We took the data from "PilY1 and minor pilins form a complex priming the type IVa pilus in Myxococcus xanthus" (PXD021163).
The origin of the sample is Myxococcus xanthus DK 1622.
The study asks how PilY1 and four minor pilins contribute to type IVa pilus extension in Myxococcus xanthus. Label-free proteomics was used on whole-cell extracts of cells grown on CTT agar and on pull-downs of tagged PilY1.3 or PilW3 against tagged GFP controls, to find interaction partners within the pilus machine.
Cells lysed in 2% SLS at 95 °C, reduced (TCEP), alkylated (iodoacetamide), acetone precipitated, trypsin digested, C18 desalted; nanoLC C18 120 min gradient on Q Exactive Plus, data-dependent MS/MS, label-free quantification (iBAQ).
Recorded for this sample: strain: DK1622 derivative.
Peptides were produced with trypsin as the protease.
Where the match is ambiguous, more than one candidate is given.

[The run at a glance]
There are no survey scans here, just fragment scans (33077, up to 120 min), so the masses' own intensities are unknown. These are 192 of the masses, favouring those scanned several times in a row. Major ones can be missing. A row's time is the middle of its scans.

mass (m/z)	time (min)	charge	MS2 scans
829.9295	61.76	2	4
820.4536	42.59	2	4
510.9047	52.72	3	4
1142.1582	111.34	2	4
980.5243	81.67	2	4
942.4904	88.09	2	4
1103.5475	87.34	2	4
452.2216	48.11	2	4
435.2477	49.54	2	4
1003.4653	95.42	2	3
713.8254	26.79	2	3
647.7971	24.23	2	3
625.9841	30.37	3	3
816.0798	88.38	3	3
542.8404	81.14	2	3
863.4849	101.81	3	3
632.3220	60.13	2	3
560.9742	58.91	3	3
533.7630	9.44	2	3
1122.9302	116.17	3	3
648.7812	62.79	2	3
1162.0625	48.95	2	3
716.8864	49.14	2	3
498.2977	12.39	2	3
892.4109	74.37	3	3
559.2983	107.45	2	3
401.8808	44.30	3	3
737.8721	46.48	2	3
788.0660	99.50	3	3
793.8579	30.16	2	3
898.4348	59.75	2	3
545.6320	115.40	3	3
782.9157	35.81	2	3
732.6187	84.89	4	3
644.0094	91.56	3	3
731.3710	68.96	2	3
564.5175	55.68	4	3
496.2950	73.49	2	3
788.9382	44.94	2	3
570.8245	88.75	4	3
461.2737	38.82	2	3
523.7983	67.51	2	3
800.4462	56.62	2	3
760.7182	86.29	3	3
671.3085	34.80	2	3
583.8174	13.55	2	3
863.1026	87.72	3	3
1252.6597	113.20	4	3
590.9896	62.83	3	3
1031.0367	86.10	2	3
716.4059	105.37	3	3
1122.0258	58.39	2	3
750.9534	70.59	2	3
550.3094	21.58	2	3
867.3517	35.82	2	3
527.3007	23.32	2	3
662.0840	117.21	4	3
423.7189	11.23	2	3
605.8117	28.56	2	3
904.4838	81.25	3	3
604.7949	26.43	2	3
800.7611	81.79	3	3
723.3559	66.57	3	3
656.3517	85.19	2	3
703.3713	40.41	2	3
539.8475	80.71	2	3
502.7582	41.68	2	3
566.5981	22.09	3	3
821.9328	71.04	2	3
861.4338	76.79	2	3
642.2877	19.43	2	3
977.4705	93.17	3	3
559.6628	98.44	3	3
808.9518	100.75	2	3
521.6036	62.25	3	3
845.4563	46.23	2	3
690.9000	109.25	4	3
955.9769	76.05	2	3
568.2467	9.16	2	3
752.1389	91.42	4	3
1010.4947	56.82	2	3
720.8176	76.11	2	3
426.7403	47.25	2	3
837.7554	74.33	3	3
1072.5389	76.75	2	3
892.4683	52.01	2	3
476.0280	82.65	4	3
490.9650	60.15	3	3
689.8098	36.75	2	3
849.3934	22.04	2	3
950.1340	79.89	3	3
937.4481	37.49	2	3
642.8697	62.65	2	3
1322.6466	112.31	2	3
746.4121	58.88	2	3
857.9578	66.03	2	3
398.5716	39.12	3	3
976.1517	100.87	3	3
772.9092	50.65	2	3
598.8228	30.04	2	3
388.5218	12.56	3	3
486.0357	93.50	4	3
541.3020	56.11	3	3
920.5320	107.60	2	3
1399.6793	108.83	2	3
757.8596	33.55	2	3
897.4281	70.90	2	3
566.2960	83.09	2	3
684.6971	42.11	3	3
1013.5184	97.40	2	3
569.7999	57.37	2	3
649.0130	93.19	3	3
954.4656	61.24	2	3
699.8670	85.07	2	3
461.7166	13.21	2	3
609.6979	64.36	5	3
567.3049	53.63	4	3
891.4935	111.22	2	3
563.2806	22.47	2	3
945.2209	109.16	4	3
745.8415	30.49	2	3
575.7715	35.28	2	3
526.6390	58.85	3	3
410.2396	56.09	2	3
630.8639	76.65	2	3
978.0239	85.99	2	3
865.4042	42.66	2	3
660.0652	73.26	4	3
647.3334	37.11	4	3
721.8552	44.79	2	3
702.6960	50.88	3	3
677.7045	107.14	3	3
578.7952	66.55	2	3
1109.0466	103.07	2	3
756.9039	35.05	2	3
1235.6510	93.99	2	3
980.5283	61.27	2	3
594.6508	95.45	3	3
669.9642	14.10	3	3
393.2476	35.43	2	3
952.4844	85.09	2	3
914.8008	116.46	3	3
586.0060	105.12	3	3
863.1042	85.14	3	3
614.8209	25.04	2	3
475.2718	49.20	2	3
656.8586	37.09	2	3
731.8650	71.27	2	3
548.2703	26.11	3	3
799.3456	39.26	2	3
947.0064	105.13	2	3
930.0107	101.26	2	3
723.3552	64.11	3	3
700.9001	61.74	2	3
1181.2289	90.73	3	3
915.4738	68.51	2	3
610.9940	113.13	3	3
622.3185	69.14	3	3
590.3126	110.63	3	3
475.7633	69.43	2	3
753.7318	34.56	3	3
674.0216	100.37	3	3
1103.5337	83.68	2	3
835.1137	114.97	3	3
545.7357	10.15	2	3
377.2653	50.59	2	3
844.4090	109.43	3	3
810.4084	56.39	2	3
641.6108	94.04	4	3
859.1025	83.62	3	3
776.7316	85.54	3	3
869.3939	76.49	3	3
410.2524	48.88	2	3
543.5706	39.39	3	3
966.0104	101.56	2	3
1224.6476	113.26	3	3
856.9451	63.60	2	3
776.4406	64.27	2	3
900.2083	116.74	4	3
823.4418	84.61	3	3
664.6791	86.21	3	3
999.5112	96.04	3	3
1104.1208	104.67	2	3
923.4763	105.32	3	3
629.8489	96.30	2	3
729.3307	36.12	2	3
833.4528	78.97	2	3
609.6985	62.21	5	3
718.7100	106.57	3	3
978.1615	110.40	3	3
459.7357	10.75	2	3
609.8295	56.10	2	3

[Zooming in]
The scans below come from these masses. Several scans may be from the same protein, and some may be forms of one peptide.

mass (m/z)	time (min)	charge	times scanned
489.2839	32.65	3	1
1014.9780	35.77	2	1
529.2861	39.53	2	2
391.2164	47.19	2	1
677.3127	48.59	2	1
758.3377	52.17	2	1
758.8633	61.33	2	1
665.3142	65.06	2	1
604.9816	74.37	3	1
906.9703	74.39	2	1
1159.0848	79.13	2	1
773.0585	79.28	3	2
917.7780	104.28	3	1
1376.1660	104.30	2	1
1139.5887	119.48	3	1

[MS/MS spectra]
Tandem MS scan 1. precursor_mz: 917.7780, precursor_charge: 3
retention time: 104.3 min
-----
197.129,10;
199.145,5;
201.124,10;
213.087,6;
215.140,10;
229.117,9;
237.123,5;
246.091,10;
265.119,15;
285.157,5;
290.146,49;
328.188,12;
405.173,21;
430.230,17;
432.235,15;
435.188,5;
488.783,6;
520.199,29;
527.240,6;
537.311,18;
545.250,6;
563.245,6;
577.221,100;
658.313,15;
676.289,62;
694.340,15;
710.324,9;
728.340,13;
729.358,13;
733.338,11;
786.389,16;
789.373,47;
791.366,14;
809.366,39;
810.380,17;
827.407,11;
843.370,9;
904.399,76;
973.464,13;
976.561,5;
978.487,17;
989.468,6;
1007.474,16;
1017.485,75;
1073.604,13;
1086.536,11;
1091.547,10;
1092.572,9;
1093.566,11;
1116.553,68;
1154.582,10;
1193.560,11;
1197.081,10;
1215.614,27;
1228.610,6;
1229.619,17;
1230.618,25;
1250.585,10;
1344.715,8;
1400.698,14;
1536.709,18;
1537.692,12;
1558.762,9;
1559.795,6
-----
Peak identities:
y2 +DR	290.146
y3 +D	405.173
y4 +D	520.199
y5 +G	577.221
y6 +V	676.289
y7 +L	789.373
y8 +D	904.399
y9 +L	1017.485
y10 +V	1116.553
y11 +V	1215.614
y14 +GGA	1400.698
y16 +GT	1558.762
b2 +YT	265.119
b7	694.340
b8 +D	809.366
b10 +PT	1007.474
b16	1536.709
b4-18	435.188
b6-18	563.245
a2	237.123
VV internal	199.145
LD-28 internal	201.124
DP internal	213.087
LD internal	229.117
GGAV internal	285.157
VLD internal	328.188
Putative IDs:
- YTSTGALDPTWGTGGAVVLDLVGDDDR (99%)
Source protein: Conserved domain protein (MXAN_5024, Q1D2E4)

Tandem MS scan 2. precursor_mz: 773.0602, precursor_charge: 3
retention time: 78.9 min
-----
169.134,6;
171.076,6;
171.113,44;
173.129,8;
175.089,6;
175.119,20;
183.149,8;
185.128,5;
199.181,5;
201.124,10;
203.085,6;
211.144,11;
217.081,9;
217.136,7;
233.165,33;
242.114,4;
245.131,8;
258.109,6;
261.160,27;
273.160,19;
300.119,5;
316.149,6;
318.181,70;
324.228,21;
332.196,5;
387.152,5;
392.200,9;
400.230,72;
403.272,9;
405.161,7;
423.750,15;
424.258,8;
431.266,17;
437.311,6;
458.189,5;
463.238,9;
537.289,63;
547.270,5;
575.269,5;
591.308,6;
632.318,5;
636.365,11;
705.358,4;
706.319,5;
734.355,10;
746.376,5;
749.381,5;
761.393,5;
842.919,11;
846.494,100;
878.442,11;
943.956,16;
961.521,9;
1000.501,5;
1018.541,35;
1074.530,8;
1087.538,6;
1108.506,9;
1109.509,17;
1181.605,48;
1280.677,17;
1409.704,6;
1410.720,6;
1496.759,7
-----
Peak identities:
y1 +R	175.119
y3 +PQ	400.230
y4 +H	537.289
y7 +PLV	846.494
y7^2+	423.750
y8 +D	961.521
y9 +G	1018.541
y10 +Y	1181.605
y10^2+	591.308
y11 +V	1280.677
y12 +E	1409.704
y12^2+	705.358
y13 +S	1496.759
y15^2+ +ST	842.919
y16^2+ +A	878.442
y17^2+ +M	943.956
y18^2+ +L	1000.501
y20^3+ +VF	749.381
b2 +AV	171.113
b3 +F	318.181
b4 +L	431.266
a4	403.272
MA-28 internal	175.089
PL-28 internal	183.149
MA internal	203.085
PL internal	211.144
SE internal	217.081
LM-28 internal	217.136
FL-28 internal	233.165
LM internal	245.131
FL internal	261.160
SEV internal	316.149
FLM internal	392.200
STSE internal	405.161
FLMA internal	463.238
Putative IDs:
- AVFLMASTSEVYGDPLVHPQR (99%)
Source protein: NAD-dependent epimerase/dehydratase family protein (MXAN_3506, Q1D6M3)

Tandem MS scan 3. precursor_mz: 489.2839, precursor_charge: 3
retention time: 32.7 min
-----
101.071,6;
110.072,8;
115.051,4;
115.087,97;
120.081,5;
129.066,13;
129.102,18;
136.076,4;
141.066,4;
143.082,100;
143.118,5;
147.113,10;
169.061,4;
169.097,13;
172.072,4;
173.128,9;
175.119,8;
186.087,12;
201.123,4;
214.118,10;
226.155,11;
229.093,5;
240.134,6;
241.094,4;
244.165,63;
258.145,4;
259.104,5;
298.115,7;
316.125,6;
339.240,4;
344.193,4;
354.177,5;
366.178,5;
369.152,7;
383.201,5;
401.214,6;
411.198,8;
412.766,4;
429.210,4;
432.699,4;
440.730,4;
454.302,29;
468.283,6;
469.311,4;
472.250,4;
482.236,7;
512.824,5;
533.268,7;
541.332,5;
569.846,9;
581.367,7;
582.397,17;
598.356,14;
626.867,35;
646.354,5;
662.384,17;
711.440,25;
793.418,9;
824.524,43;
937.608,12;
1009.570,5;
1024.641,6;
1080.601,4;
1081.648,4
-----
Peak identities:
y1 +K	147.113
y2 +P	244.165
y4 +PL	454.302
y5 +K	582.397
y6 +E	711.440
y7 +I	824.524
y7^2+	412.766
y8 +I	937.608
y8^2+	469.311
y9 +S	1024.641
y9^2+	512.824
y10^2+ +G	541.332
y11^2+ +G	569.846
y12^2+ +G	598.356
y13^2+ +G	626.867
y14^2+ +A	662.384
b2 +AA	143.082
b3 +A	214.118
y1-18	129.102
y2-18	226.155
y3-18	339.240
a2	115.087
AG-28 internal	101.071
GG internal	115.051
AG internal	129.066
GGG internal	172.072
SI-28 internal	173.128
AGG internal	186.087
SI internal	201.123
GGGG internal	229.093
EK-18 internal	240.134
EK internal	258.145
GGGS internal	259.104
IEKP internal	468.283
Putative IDs:
- AAAGGGGSIIEKPLPK (99%)
Source protein: NAD-dependent epimerase/dehydratase family protein (MXAN_3506, Q1D6M3)

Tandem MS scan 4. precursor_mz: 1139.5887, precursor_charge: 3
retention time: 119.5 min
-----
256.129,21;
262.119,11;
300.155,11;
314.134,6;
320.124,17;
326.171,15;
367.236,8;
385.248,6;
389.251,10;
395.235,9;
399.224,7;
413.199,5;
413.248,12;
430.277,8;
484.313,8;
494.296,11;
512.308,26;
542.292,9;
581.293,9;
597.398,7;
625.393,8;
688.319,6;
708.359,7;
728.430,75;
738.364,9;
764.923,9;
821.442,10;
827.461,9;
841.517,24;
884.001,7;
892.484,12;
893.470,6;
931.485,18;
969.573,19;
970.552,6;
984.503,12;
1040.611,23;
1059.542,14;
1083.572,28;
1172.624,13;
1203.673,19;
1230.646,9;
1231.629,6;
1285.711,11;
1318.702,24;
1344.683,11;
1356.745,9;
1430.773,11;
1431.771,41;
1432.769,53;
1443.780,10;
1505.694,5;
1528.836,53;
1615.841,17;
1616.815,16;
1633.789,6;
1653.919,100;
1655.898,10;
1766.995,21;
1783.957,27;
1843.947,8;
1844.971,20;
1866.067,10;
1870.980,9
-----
Peak identities:
y3 +TLR	389.251
y6 +PLE	728.430
y7 +L	841.517
y8 +Q	969.573
y9 +A	1040.611
y10 +Y	1203.673
y11 +D	1318.702
y13 +PI	1528.836
y13^2+	764.923
y16 +PAS	1783.957
y16^2+	892.484
y17 +S	1870.980
b8	821.442
b9 +Y	984.503
b10 +V	1083.572
b11 +F	1230.646
b12 +N	1344.683
b15 +MAS	1633.789
ASP internal	256.129
FN internal	262.119
PVE internal	326.171
PASPID internal	581.293
Putative IDs:
- IPVEGPLDYVFNMASPASPIDYAQLPLETLR (98%)
Source protein: NAD-dependent epimerase/dehydratase family protein (MXAN_3506, Q1D6M3)

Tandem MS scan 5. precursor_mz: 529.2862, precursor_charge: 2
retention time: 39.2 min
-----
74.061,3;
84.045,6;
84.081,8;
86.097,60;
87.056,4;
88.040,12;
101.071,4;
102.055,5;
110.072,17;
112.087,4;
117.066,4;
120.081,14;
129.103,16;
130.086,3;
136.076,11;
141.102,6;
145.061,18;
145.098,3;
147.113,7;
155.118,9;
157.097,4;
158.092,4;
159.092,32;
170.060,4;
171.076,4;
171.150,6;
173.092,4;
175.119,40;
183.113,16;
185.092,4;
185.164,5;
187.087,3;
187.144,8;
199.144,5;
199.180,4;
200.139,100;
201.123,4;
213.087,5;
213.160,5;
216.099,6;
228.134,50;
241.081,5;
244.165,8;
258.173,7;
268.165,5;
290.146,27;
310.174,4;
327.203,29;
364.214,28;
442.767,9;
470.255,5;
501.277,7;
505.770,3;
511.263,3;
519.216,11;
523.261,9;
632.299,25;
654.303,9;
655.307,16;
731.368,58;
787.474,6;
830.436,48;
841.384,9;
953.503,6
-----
Peak identities:
y1 +R	175.119
y2 +D	290.146
y4 +ND	519.216
y5 +L	632.299
y6 +V	731.368
y7 +V	830.436
b2 +NL	228.134
b3 +V	327.203
y1-17	158.092
b3-17	310.174
a1	87.056
a2	200.139
VV-28 internal	171.150
LV-28 internal	185.164
VV internal	199.144
LV internal	213.160
immonium L/I	86.097
immonium D	88.040
immonium R-17	112.087
Putative IDs:
- NLVVLNDDR (99%)
Source protein: Conserved domain protein (MXAN_5024, Q1D2E4)

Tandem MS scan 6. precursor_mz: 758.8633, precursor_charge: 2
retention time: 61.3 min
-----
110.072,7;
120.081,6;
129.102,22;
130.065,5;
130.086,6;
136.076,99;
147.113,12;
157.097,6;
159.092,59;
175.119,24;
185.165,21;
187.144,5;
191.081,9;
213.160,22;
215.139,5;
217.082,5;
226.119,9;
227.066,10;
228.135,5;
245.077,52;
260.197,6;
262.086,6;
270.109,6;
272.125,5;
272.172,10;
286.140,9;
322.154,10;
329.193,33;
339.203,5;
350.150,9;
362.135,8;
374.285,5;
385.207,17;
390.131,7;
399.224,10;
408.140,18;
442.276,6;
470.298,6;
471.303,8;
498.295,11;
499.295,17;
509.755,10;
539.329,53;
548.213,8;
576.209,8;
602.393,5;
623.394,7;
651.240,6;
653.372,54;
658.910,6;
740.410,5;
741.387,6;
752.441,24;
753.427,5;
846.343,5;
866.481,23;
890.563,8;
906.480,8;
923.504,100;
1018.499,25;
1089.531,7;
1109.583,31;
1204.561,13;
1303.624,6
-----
Peak identities:
y1 +R	175.119
y2 +P	272.172
y3 +G	329.193
y4 +I	442.276
y5 +P	539.329
y6 +N	653.372
y7 +V	752.441
y8 +N	866.481
y9 +G	923.504
y10 +W	1109.583
b2 +ED	245.077
b3 +Y	408.140
b5 +WG	651.240
y9-17	906.480
b2-18	227.066
b3-18	390.131
b4-18	576.209
b7-18	846.343
a2	217.082
YW-28 internal	322.154
YW internal	350.150
immonium Y	136.076
immonium W	159.092
Putative IDs:
- EDYWGNVNPIGPR (99%)
Source protein: NAD-dependent epimerase/dehydratase family protein (MXAN_3506, Q1D6M3)

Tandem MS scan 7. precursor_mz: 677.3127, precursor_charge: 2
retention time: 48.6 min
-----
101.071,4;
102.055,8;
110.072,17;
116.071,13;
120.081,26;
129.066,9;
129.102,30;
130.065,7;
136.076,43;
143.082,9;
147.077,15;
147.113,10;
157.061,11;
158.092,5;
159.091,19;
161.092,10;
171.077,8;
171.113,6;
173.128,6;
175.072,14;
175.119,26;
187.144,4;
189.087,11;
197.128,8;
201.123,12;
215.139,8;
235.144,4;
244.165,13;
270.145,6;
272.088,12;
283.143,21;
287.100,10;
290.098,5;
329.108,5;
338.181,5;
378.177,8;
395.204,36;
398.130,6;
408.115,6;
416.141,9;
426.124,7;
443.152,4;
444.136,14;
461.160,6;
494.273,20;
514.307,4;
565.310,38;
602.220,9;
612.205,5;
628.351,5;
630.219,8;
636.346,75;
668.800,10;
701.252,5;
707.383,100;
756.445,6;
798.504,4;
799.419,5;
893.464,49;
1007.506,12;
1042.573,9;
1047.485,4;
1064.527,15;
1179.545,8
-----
Peak identities:
y1 +R	175.119
y2 +Y	338.181
y3 +G	395.204
y4 +V	494.273
y5 +A	565.310
y6 +A	636.346
y7 +A	707.383
y8 +W	893.464
y9 +N	1007.506
y10 +G	1064.527
y11 +D	1179.545
b2 +SS	175.072
b3 +D	290.098
b5 +GN	461.160
y1-17	158.092
y3-17	378.177
b2-18	157.061
b3-18	272.088
b4-18	329.108
b5-18	443.152
b5-17	444.136
b6-17	630.219
b7-17	701.252
a2	147.077
parent-17^2+	668.800
AA internal	143.082
AV internal	171.113
DGN internal	287.100
immonium Y	136.076
immonium W	159.091
Putative IDs:
- SSDGNWAAAVGYR (99%)
Source protein: Conserved domain protein (MXAN_5024, Q1D2E4)

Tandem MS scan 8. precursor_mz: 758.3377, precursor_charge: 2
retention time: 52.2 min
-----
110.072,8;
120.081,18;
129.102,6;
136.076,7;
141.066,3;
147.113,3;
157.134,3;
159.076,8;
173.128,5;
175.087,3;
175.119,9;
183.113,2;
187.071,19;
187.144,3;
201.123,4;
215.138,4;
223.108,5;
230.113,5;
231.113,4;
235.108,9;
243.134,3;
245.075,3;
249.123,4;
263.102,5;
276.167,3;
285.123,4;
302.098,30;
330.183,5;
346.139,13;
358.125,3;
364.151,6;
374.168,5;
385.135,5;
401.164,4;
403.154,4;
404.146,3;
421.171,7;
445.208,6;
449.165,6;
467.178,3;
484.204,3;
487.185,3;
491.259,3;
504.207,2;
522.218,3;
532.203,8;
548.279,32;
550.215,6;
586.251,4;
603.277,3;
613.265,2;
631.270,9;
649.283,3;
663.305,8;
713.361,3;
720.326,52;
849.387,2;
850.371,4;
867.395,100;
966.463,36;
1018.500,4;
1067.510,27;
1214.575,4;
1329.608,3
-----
Peak identities:
y1 +R	175.119
y2 +T	276.167
y4 +SQ	491.259
y5 +G	548.279
y6 +D	663.305
y7 +G	720.326
y8 +F	867.395
y9 +V	966.463
y10 +T	1067.510
y11 +F	1214.575
y12 +D	1329.608
b2 +GE	187.071
b3 +D	302.098
b4 +F	449.165
b5 +T	550.215
b6 +V	649.283
y8-18	849.387
y8-17	850.371
b5-18	532.203
b6-18	631.270
a2	159.076
a4	421.171
a5	522.218
TV-28 internal	173.128
TV-18 internal	183.113
TV internal	201.123
QT internal	230.113
FT-18 internal	231.113
DF-28 internal	235.108
ED internal	245.075
FT internal	249.123
DF internal	263.102
DFT-18 internal	346.139
DFT internal	364.151
GSQT internal	374.168
immonium F	120.081
Putative IDs:
- GEDFTVFGDGSQTR (99%)
Source protein: NAD-dependent epimerase/dehydratase family protein (MXAN_3506, Q1D6M3)

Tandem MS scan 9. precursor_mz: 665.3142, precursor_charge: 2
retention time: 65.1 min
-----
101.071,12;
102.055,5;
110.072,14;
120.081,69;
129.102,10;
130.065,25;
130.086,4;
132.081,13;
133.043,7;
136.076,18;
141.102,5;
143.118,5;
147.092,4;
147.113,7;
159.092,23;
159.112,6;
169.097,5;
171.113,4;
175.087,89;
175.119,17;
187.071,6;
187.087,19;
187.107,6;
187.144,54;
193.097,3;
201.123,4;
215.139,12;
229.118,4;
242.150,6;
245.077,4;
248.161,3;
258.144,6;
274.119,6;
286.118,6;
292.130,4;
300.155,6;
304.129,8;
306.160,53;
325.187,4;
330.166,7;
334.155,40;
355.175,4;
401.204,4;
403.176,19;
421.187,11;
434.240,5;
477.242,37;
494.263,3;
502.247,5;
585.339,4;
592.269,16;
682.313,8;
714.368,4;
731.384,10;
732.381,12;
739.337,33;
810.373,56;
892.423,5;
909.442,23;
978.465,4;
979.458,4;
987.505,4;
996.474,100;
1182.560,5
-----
Peak identities:
y1 +R	175.119
y4 +STN	477.242
y5 +D	592.269
y6 +F	739.337
y7 +A	810.373
y8 +V	909.442
y9 +S	996.474
y10 +W	1182.560
b2 +FW	334.155
b3 +S	421.187
y8-17	892.423
y9-18	978.465
b3-18	403.176
b4-18	502.247
a2	306.160
VA-28 internal	143.118
SV-28 internal	159.112
SV-18 internal	169.097
VA internal	171.113
SV internal	187.107
SVA internal	258.144
WS internal	274.119
immonium F	120.081
immonium W	159.092
Putative IDs:
- FWSVAFDSTNR (99%)
Source protein: Conserved domain protein (MXAN_5024, Q1D2E4)

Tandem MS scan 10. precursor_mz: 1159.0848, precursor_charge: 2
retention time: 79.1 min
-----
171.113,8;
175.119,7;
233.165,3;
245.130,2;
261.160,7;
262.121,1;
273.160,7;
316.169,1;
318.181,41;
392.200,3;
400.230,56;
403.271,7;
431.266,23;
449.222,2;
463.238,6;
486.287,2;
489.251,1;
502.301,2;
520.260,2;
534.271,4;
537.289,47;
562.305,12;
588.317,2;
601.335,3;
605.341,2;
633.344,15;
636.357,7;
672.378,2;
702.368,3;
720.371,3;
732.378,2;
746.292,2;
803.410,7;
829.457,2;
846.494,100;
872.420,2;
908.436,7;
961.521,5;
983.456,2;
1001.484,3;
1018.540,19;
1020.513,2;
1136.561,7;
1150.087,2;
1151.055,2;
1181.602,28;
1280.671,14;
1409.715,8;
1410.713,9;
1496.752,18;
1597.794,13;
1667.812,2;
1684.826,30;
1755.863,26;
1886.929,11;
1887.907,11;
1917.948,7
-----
The same neutral mass as scan 2, at another charge and at about the same time. Shared peaks include that scan's y4, y7, y8, y9, y10, y11, y12 and y13.
Peak identities:
y1 +R	175.119
y3 +PQ	400.230
y4 +H	537.289
y5 +V	636.357
y7 +PL	846.494
y8 +D	961.521
y9 +G	1018.540
y10 +Y	1181.602
y11 +V	1280.671
y12 +E	1409.715
y13 +S	1496.752
y14 +T	1597.794
y15 +S	1684.826
y16 +A	1755.863
b2 +AV	171.113
b3 +F	318.181
b4 +L	431.266
b5 +M	562.305
b6 +A	633.344
b7 +S	720.371
b11	1136.561
b18	1917.948
y4-17	520.260
y15-17	1667.812
b7-18	702.368
b8-18	803.410
a4	403.271
parent-18^2+	1150.087
FL-28 internal	233.165
LM internal	245.130
FL internal	261.160
LMA internal	316.169
FLM internal	392.200
FLMA internal	463.238
PLVHPQ internal	672.378
y12 isotope	1410.713
Putative IDs:
- AVFLMASTSEVYGDPLVHPQR (99%)
Source protein: NAD-dependent epimerase/dehydratase family protein (MXAN_3506, Q1D6M3)

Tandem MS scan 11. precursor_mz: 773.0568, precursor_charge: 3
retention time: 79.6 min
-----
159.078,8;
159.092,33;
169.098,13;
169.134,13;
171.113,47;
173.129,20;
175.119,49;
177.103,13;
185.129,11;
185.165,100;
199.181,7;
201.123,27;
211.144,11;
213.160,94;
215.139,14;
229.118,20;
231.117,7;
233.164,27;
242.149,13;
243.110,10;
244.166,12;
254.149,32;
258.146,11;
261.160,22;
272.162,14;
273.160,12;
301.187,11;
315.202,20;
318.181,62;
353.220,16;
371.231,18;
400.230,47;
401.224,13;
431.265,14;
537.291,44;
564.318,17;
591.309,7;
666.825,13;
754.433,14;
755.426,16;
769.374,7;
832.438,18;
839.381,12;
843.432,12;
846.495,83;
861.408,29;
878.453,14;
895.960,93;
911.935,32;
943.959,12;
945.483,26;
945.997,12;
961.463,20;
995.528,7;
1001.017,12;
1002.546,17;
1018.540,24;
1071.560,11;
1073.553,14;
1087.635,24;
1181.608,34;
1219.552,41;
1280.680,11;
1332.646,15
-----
Same neutral mass as scan 10, in a different charge state. The peaks in common include that scan's b4, y1, y3, y4, y7, y9, y10 and y11.
Peak identities:
y1 +R	175.119
y3 +PQ	400.230
y4 +H	537.291
y7 +PLV	846.495
y9 +GD	1018.540
y10 +Y	1181.608
y10^2+	591.309
y11 +V	1280.680
y17^2+	943.959
b2 +AV	171.113
b3 +F	318.181
b4 +L	431.265
Putative IDs:
- AVFLMASTSEVYGDPLVHPQR (99%)
Source protein: NAD-dependent epimerase/dehydratase family protein (MXAN_3506, Q1D6M3)

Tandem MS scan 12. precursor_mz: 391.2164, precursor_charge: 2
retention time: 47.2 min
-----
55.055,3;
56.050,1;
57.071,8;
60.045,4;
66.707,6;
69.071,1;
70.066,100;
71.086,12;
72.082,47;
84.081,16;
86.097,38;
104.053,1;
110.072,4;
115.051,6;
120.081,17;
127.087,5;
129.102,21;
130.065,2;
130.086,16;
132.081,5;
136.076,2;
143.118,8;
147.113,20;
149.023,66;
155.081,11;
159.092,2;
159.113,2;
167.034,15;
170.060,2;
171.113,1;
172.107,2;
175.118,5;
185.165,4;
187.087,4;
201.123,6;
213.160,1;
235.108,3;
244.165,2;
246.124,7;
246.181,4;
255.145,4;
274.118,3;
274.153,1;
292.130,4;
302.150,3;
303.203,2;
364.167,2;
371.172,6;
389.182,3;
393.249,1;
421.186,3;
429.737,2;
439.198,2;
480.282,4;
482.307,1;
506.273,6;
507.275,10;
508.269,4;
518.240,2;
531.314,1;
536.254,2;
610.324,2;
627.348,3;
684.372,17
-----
Peak identities:
y1 +K	147.113
y2 +V	246.181
y3 +F	393.249
y4 +S	480.282
y5 +F	627.348
y6 +G	684.372
b2 +PG	155.081
b3 +F	302.150
b4 +S	389.182
b5 +F	536.254
y1-18	129.102
y1-17	130.086
y5-17	610.324
b4-18	371.172
b5-18	518.240
a2	127.087
a3	274.153
FS internal	235.108
GFS-18 internal	274.118
GFS internal	292.130
GFSF internal	439.198
immonium S	60.045
immonium P	70.066
immonium V	72.082
immonium K-17	84.081
immonium F	120.081
Putative IDs:
- PGFSFVK (99%)
Source protein: NAD-dependent epimerase/dehydratase family protein (MXAN_3506, Q1D6M3)

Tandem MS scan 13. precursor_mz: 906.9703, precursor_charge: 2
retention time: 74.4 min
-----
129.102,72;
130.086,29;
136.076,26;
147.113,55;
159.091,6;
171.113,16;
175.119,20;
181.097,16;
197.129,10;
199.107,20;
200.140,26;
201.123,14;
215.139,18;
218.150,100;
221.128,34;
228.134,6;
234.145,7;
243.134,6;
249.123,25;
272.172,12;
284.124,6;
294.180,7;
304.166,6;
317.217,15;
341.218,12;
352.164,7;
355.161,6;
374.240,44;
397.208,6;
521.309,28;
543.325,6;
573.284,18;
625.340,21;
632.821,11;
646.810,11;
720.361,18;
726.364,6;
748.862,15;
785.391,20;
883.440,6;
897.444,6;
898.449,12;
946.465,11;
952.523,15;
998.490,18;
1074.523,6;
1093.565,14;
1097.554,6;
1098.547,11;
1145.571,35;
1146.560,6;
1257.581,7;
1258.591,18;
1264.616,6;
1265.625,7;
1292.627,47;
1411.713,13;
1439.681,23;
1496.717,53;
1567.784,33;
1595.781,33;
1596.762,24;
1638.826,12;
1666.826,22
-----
Peak identities:
y1 +K	147.113
y2 +A	218.150
y3 +V	317.217
y4 +G	374.240
y5 +F	521.309
y10	1093.565
y11^2+ +R	625.340
b2 +TF	249.123
b6	720.361
b8 +PE	946.465
b9 +Q	1074.523
b10 +A	1145.571
b10^2+	573.284
b11 +F	1292.627
b11^2+	646.810
b12 +F	1439.681
b13 +G	1496.717
b13^2+	748.862
b14 +V	1595.781
b15 +A	1666.826
y1-18	129.102
y1-17	130.086
y2-18	200.140
y2-17	201.123
a2	221.128
a14	1567.784
a15	1638.826
parent-17^2+	898.449
VA internal	171.113
GVA internal	228.134
FGV internal	304.166
FFG internal	352.164
PEQ internal	355.161
Putative IDs:
- TFSLDRPEQAFFGVAK (95%)
Source protein: Conserved domain protein (MXAN_5024, Q1D2E4)

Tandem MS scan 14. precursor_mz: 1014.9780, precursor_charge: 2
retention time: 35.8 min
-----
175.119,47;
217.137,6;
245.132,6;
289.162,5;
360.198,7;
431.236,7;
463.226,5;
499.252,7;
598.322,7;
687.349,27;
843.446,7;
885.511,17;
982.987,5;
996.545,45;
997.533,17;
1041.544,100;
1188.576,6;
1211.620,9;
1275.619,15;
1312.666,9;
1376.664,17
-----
Peak identities:
y1 +R	175.119
y2 +N	289.162
y3 +A	360.198
y4 +A	431.236
y7 +GAQ	687.349
y9 +GV	843.446
y11 +PT	1041.544
y12 +M[Oxidation]	1188.576
y13 +S	1275.619
y14 +T	1376.664
b2 +IM	245.132
y13-64	1211.620
y14-64	1312.666
a2	217.137
Putative IDs:
- IMTSGYTSM[Oxidation]PTGVGAQAANR (99%)
Source protein: Conserved domain protein (MXAN_5024, Q1D2E4)

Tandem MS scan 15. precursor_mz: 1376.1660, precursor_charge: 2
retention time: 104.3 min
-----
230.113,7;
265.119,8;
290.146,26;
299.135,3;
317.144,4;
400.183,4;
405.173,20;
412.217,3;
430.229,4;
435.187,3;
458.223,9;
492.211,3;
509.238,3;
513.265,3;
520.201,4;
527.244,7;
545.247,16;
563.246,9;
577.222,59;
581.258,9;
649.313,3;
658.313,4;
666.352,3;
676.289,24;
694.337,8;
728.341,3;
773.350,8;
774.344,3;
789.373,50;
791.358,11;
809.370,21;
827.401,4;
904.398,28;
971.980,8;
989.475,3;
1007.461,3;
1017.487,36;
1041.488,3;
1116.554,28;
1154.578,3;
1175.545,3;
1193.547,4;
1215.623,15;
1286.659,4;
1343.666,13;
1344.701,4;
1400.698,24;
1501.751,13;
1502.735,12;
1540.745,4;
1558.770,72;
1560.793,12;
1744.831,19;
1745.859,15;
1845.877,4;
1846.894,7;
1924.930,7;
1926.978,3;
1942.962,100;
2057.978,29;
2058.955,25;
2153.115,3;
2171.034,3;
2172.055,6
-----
The same neutral mass as scan 1, in a different charge state and at about the same time. Shared peaks include scan 1's y6, y7, y8, y9, y10, y11, y14 and y16.
Peak identities:
y2 +DR	290.146
y3 +D	405.173
y4 +D	520.201
y5 +G	577.222
y6 +V	676.289
y7 +L	789.373
y8 +D	904.398
y9 +L	1017.487
y10 +V	1116.554
y11 +V	1215.623
y12 +A	1286.659
y14 +GG	1400.698
y15 +T	1501.751
y16 +G	1558.770
y19 +PTW	1942.962
y19^2+	971.980
y20 +D	2057.978
b2 +YT	265.119
b6	581.258
b7 +L	694.337
b8 +D	809.370
b10 +PT	1007.461
b11 +W	1193.547
y19-18	1924.930
b4-18	435.187
b5-18	492.211
b6-18	563.246
b8-18	791.358
b11-18	1175.545
TGA internal	230.113
STGA internal	317.144
Putative IDs:
- YTSTGALDPTWGTGGAVVLDLVGDDDR (99%)
Source protein: Conserved domain protein (MXAN_5024, Q1D2E4)

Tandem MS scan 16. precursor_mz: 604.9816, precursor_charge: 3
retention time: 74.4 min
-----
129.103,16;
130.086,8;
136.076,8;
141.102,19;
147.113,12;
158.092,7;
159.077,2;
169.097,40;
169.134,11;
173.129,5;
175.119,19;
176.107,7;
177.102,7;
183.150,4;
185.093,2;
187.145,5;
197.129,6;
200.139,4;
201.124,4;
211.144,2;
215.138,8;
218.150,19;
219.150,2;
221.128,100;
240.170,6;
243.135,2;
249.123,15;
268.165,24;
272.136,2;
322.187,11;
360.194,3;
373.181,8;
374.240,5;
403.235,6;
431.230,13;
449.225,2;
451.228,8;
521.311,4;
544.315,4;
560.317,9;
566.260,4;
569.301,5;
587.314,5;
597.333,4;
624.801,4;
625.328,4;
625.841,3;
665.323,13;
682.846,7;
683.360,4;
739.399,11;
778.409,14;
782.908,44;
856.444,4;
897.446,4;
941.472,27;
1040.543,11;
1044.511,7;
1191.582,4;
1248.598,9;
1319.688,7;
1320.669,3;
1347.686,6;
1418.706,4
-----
The same neutral mass as scan 13, in a different charge state and at about the same time. The peaks in common include scan 13's b2, y1, y2, y4 and y5.
Peak identities:
y1 +K	147.113
y2 +A	218.150
y4 +GV	374.240
y5 +F	521.311
y12^2+	682.846
y14^2+ +SL	782.908
y15^2+ +F	856.444
b2 +TF	249.123
y1-18	129.103
y1-17	130.086
y2-18	200.139
y2-17	201.124
b4-18	431.230
a2	221.128
Putative IDs:
- TFSLDRPEQAFFGVAK (99%)
Source protein: Conserved domain protein (MXAN_5024, Q1D2E4)

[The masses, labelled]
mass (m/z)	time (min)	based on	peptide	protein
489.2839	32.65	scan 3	AAAGGGGSIIEKPLPK	NAD-dependent epimerase/dehydratase family protein (Q1D6M3)
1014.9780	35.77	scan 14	IMTSGYTSM[Oxidation]PTGVGAQAANR	Conserved domain protein (Q1D2E4)
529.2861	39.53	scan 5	NLVVLNDDR	Conserved domain protein (Q1D2E4)
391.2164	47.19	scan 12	PGFSFVK	NAD-dependent epimerase/dehydratase family protein (Q1D6M3)
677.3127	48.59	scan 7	SSDGNWAAAVGYR	Conserved domain protein (Q1D2E4)
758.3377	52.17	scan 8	GEDFTVFGDGSQTR	NAD-dependent epimerase/dehydratase family protein (Q1D6M3)
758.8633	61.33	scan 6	EDYWGNVNPIGPR	NAD-dependent epimerase/dehydratase family protein (Q1D6M3)
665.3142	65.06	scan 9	FWSVAFDSTNR	Conserved domain protein (Q1D2E4)
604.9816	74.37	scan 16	TFSLDRPEQAFFGVAK	Conserved domain protein (Q1D2E4)
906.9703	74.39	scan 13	TFSLDRPEQAFFGVAK	Conserved domain protein (Q1D2E4)
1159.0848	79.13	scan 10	AVFLMASTSEVYGDPLVHPQR	NAD-dependent epimerase/dehydratase family protein (Q1D6M3)
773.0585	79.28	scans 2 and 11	AVFLMASTSEVYGDPLVHPQR	NAD-dependent epimerase/dehydratase family protein (Q1D6M3)
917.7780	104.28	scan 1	YTSTGALDPTWGTGGAVVLDLVGDDDR	Conserved domain protein (Q1D2E4)
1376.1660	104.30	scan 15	YTSTGALDPTWGTGGAVVLDLVGDDDR	Conserved domain protein (Q1D2E4)
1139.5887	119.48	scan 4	IPVEGPLDYVFNMASPASPIDYAQLPLETLR	NAD-dependent epimerase/dehydratase family protein (Q1D6M3)

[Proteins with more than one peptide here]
- Scans 1, 5, 7, 9, 13, 14, 15 and 16: 6 peptides of Conserved domain protein (MXAN_5024, Q1D2E4). These scans cover residues 177-196, 270-296, 299-307, 345-373 and 411-421 of its 493 residues.
- Scans 2, 3, 4, 6, 8, 10, 11 and 12: 6 peptides of NAD-dependent epimerase/dehydratase family protein (MXAN_3506, Q1D6M3). These scans cover residues 52-58, 65-95, 113-146, 202-215 and 258-273 of its 319 residues.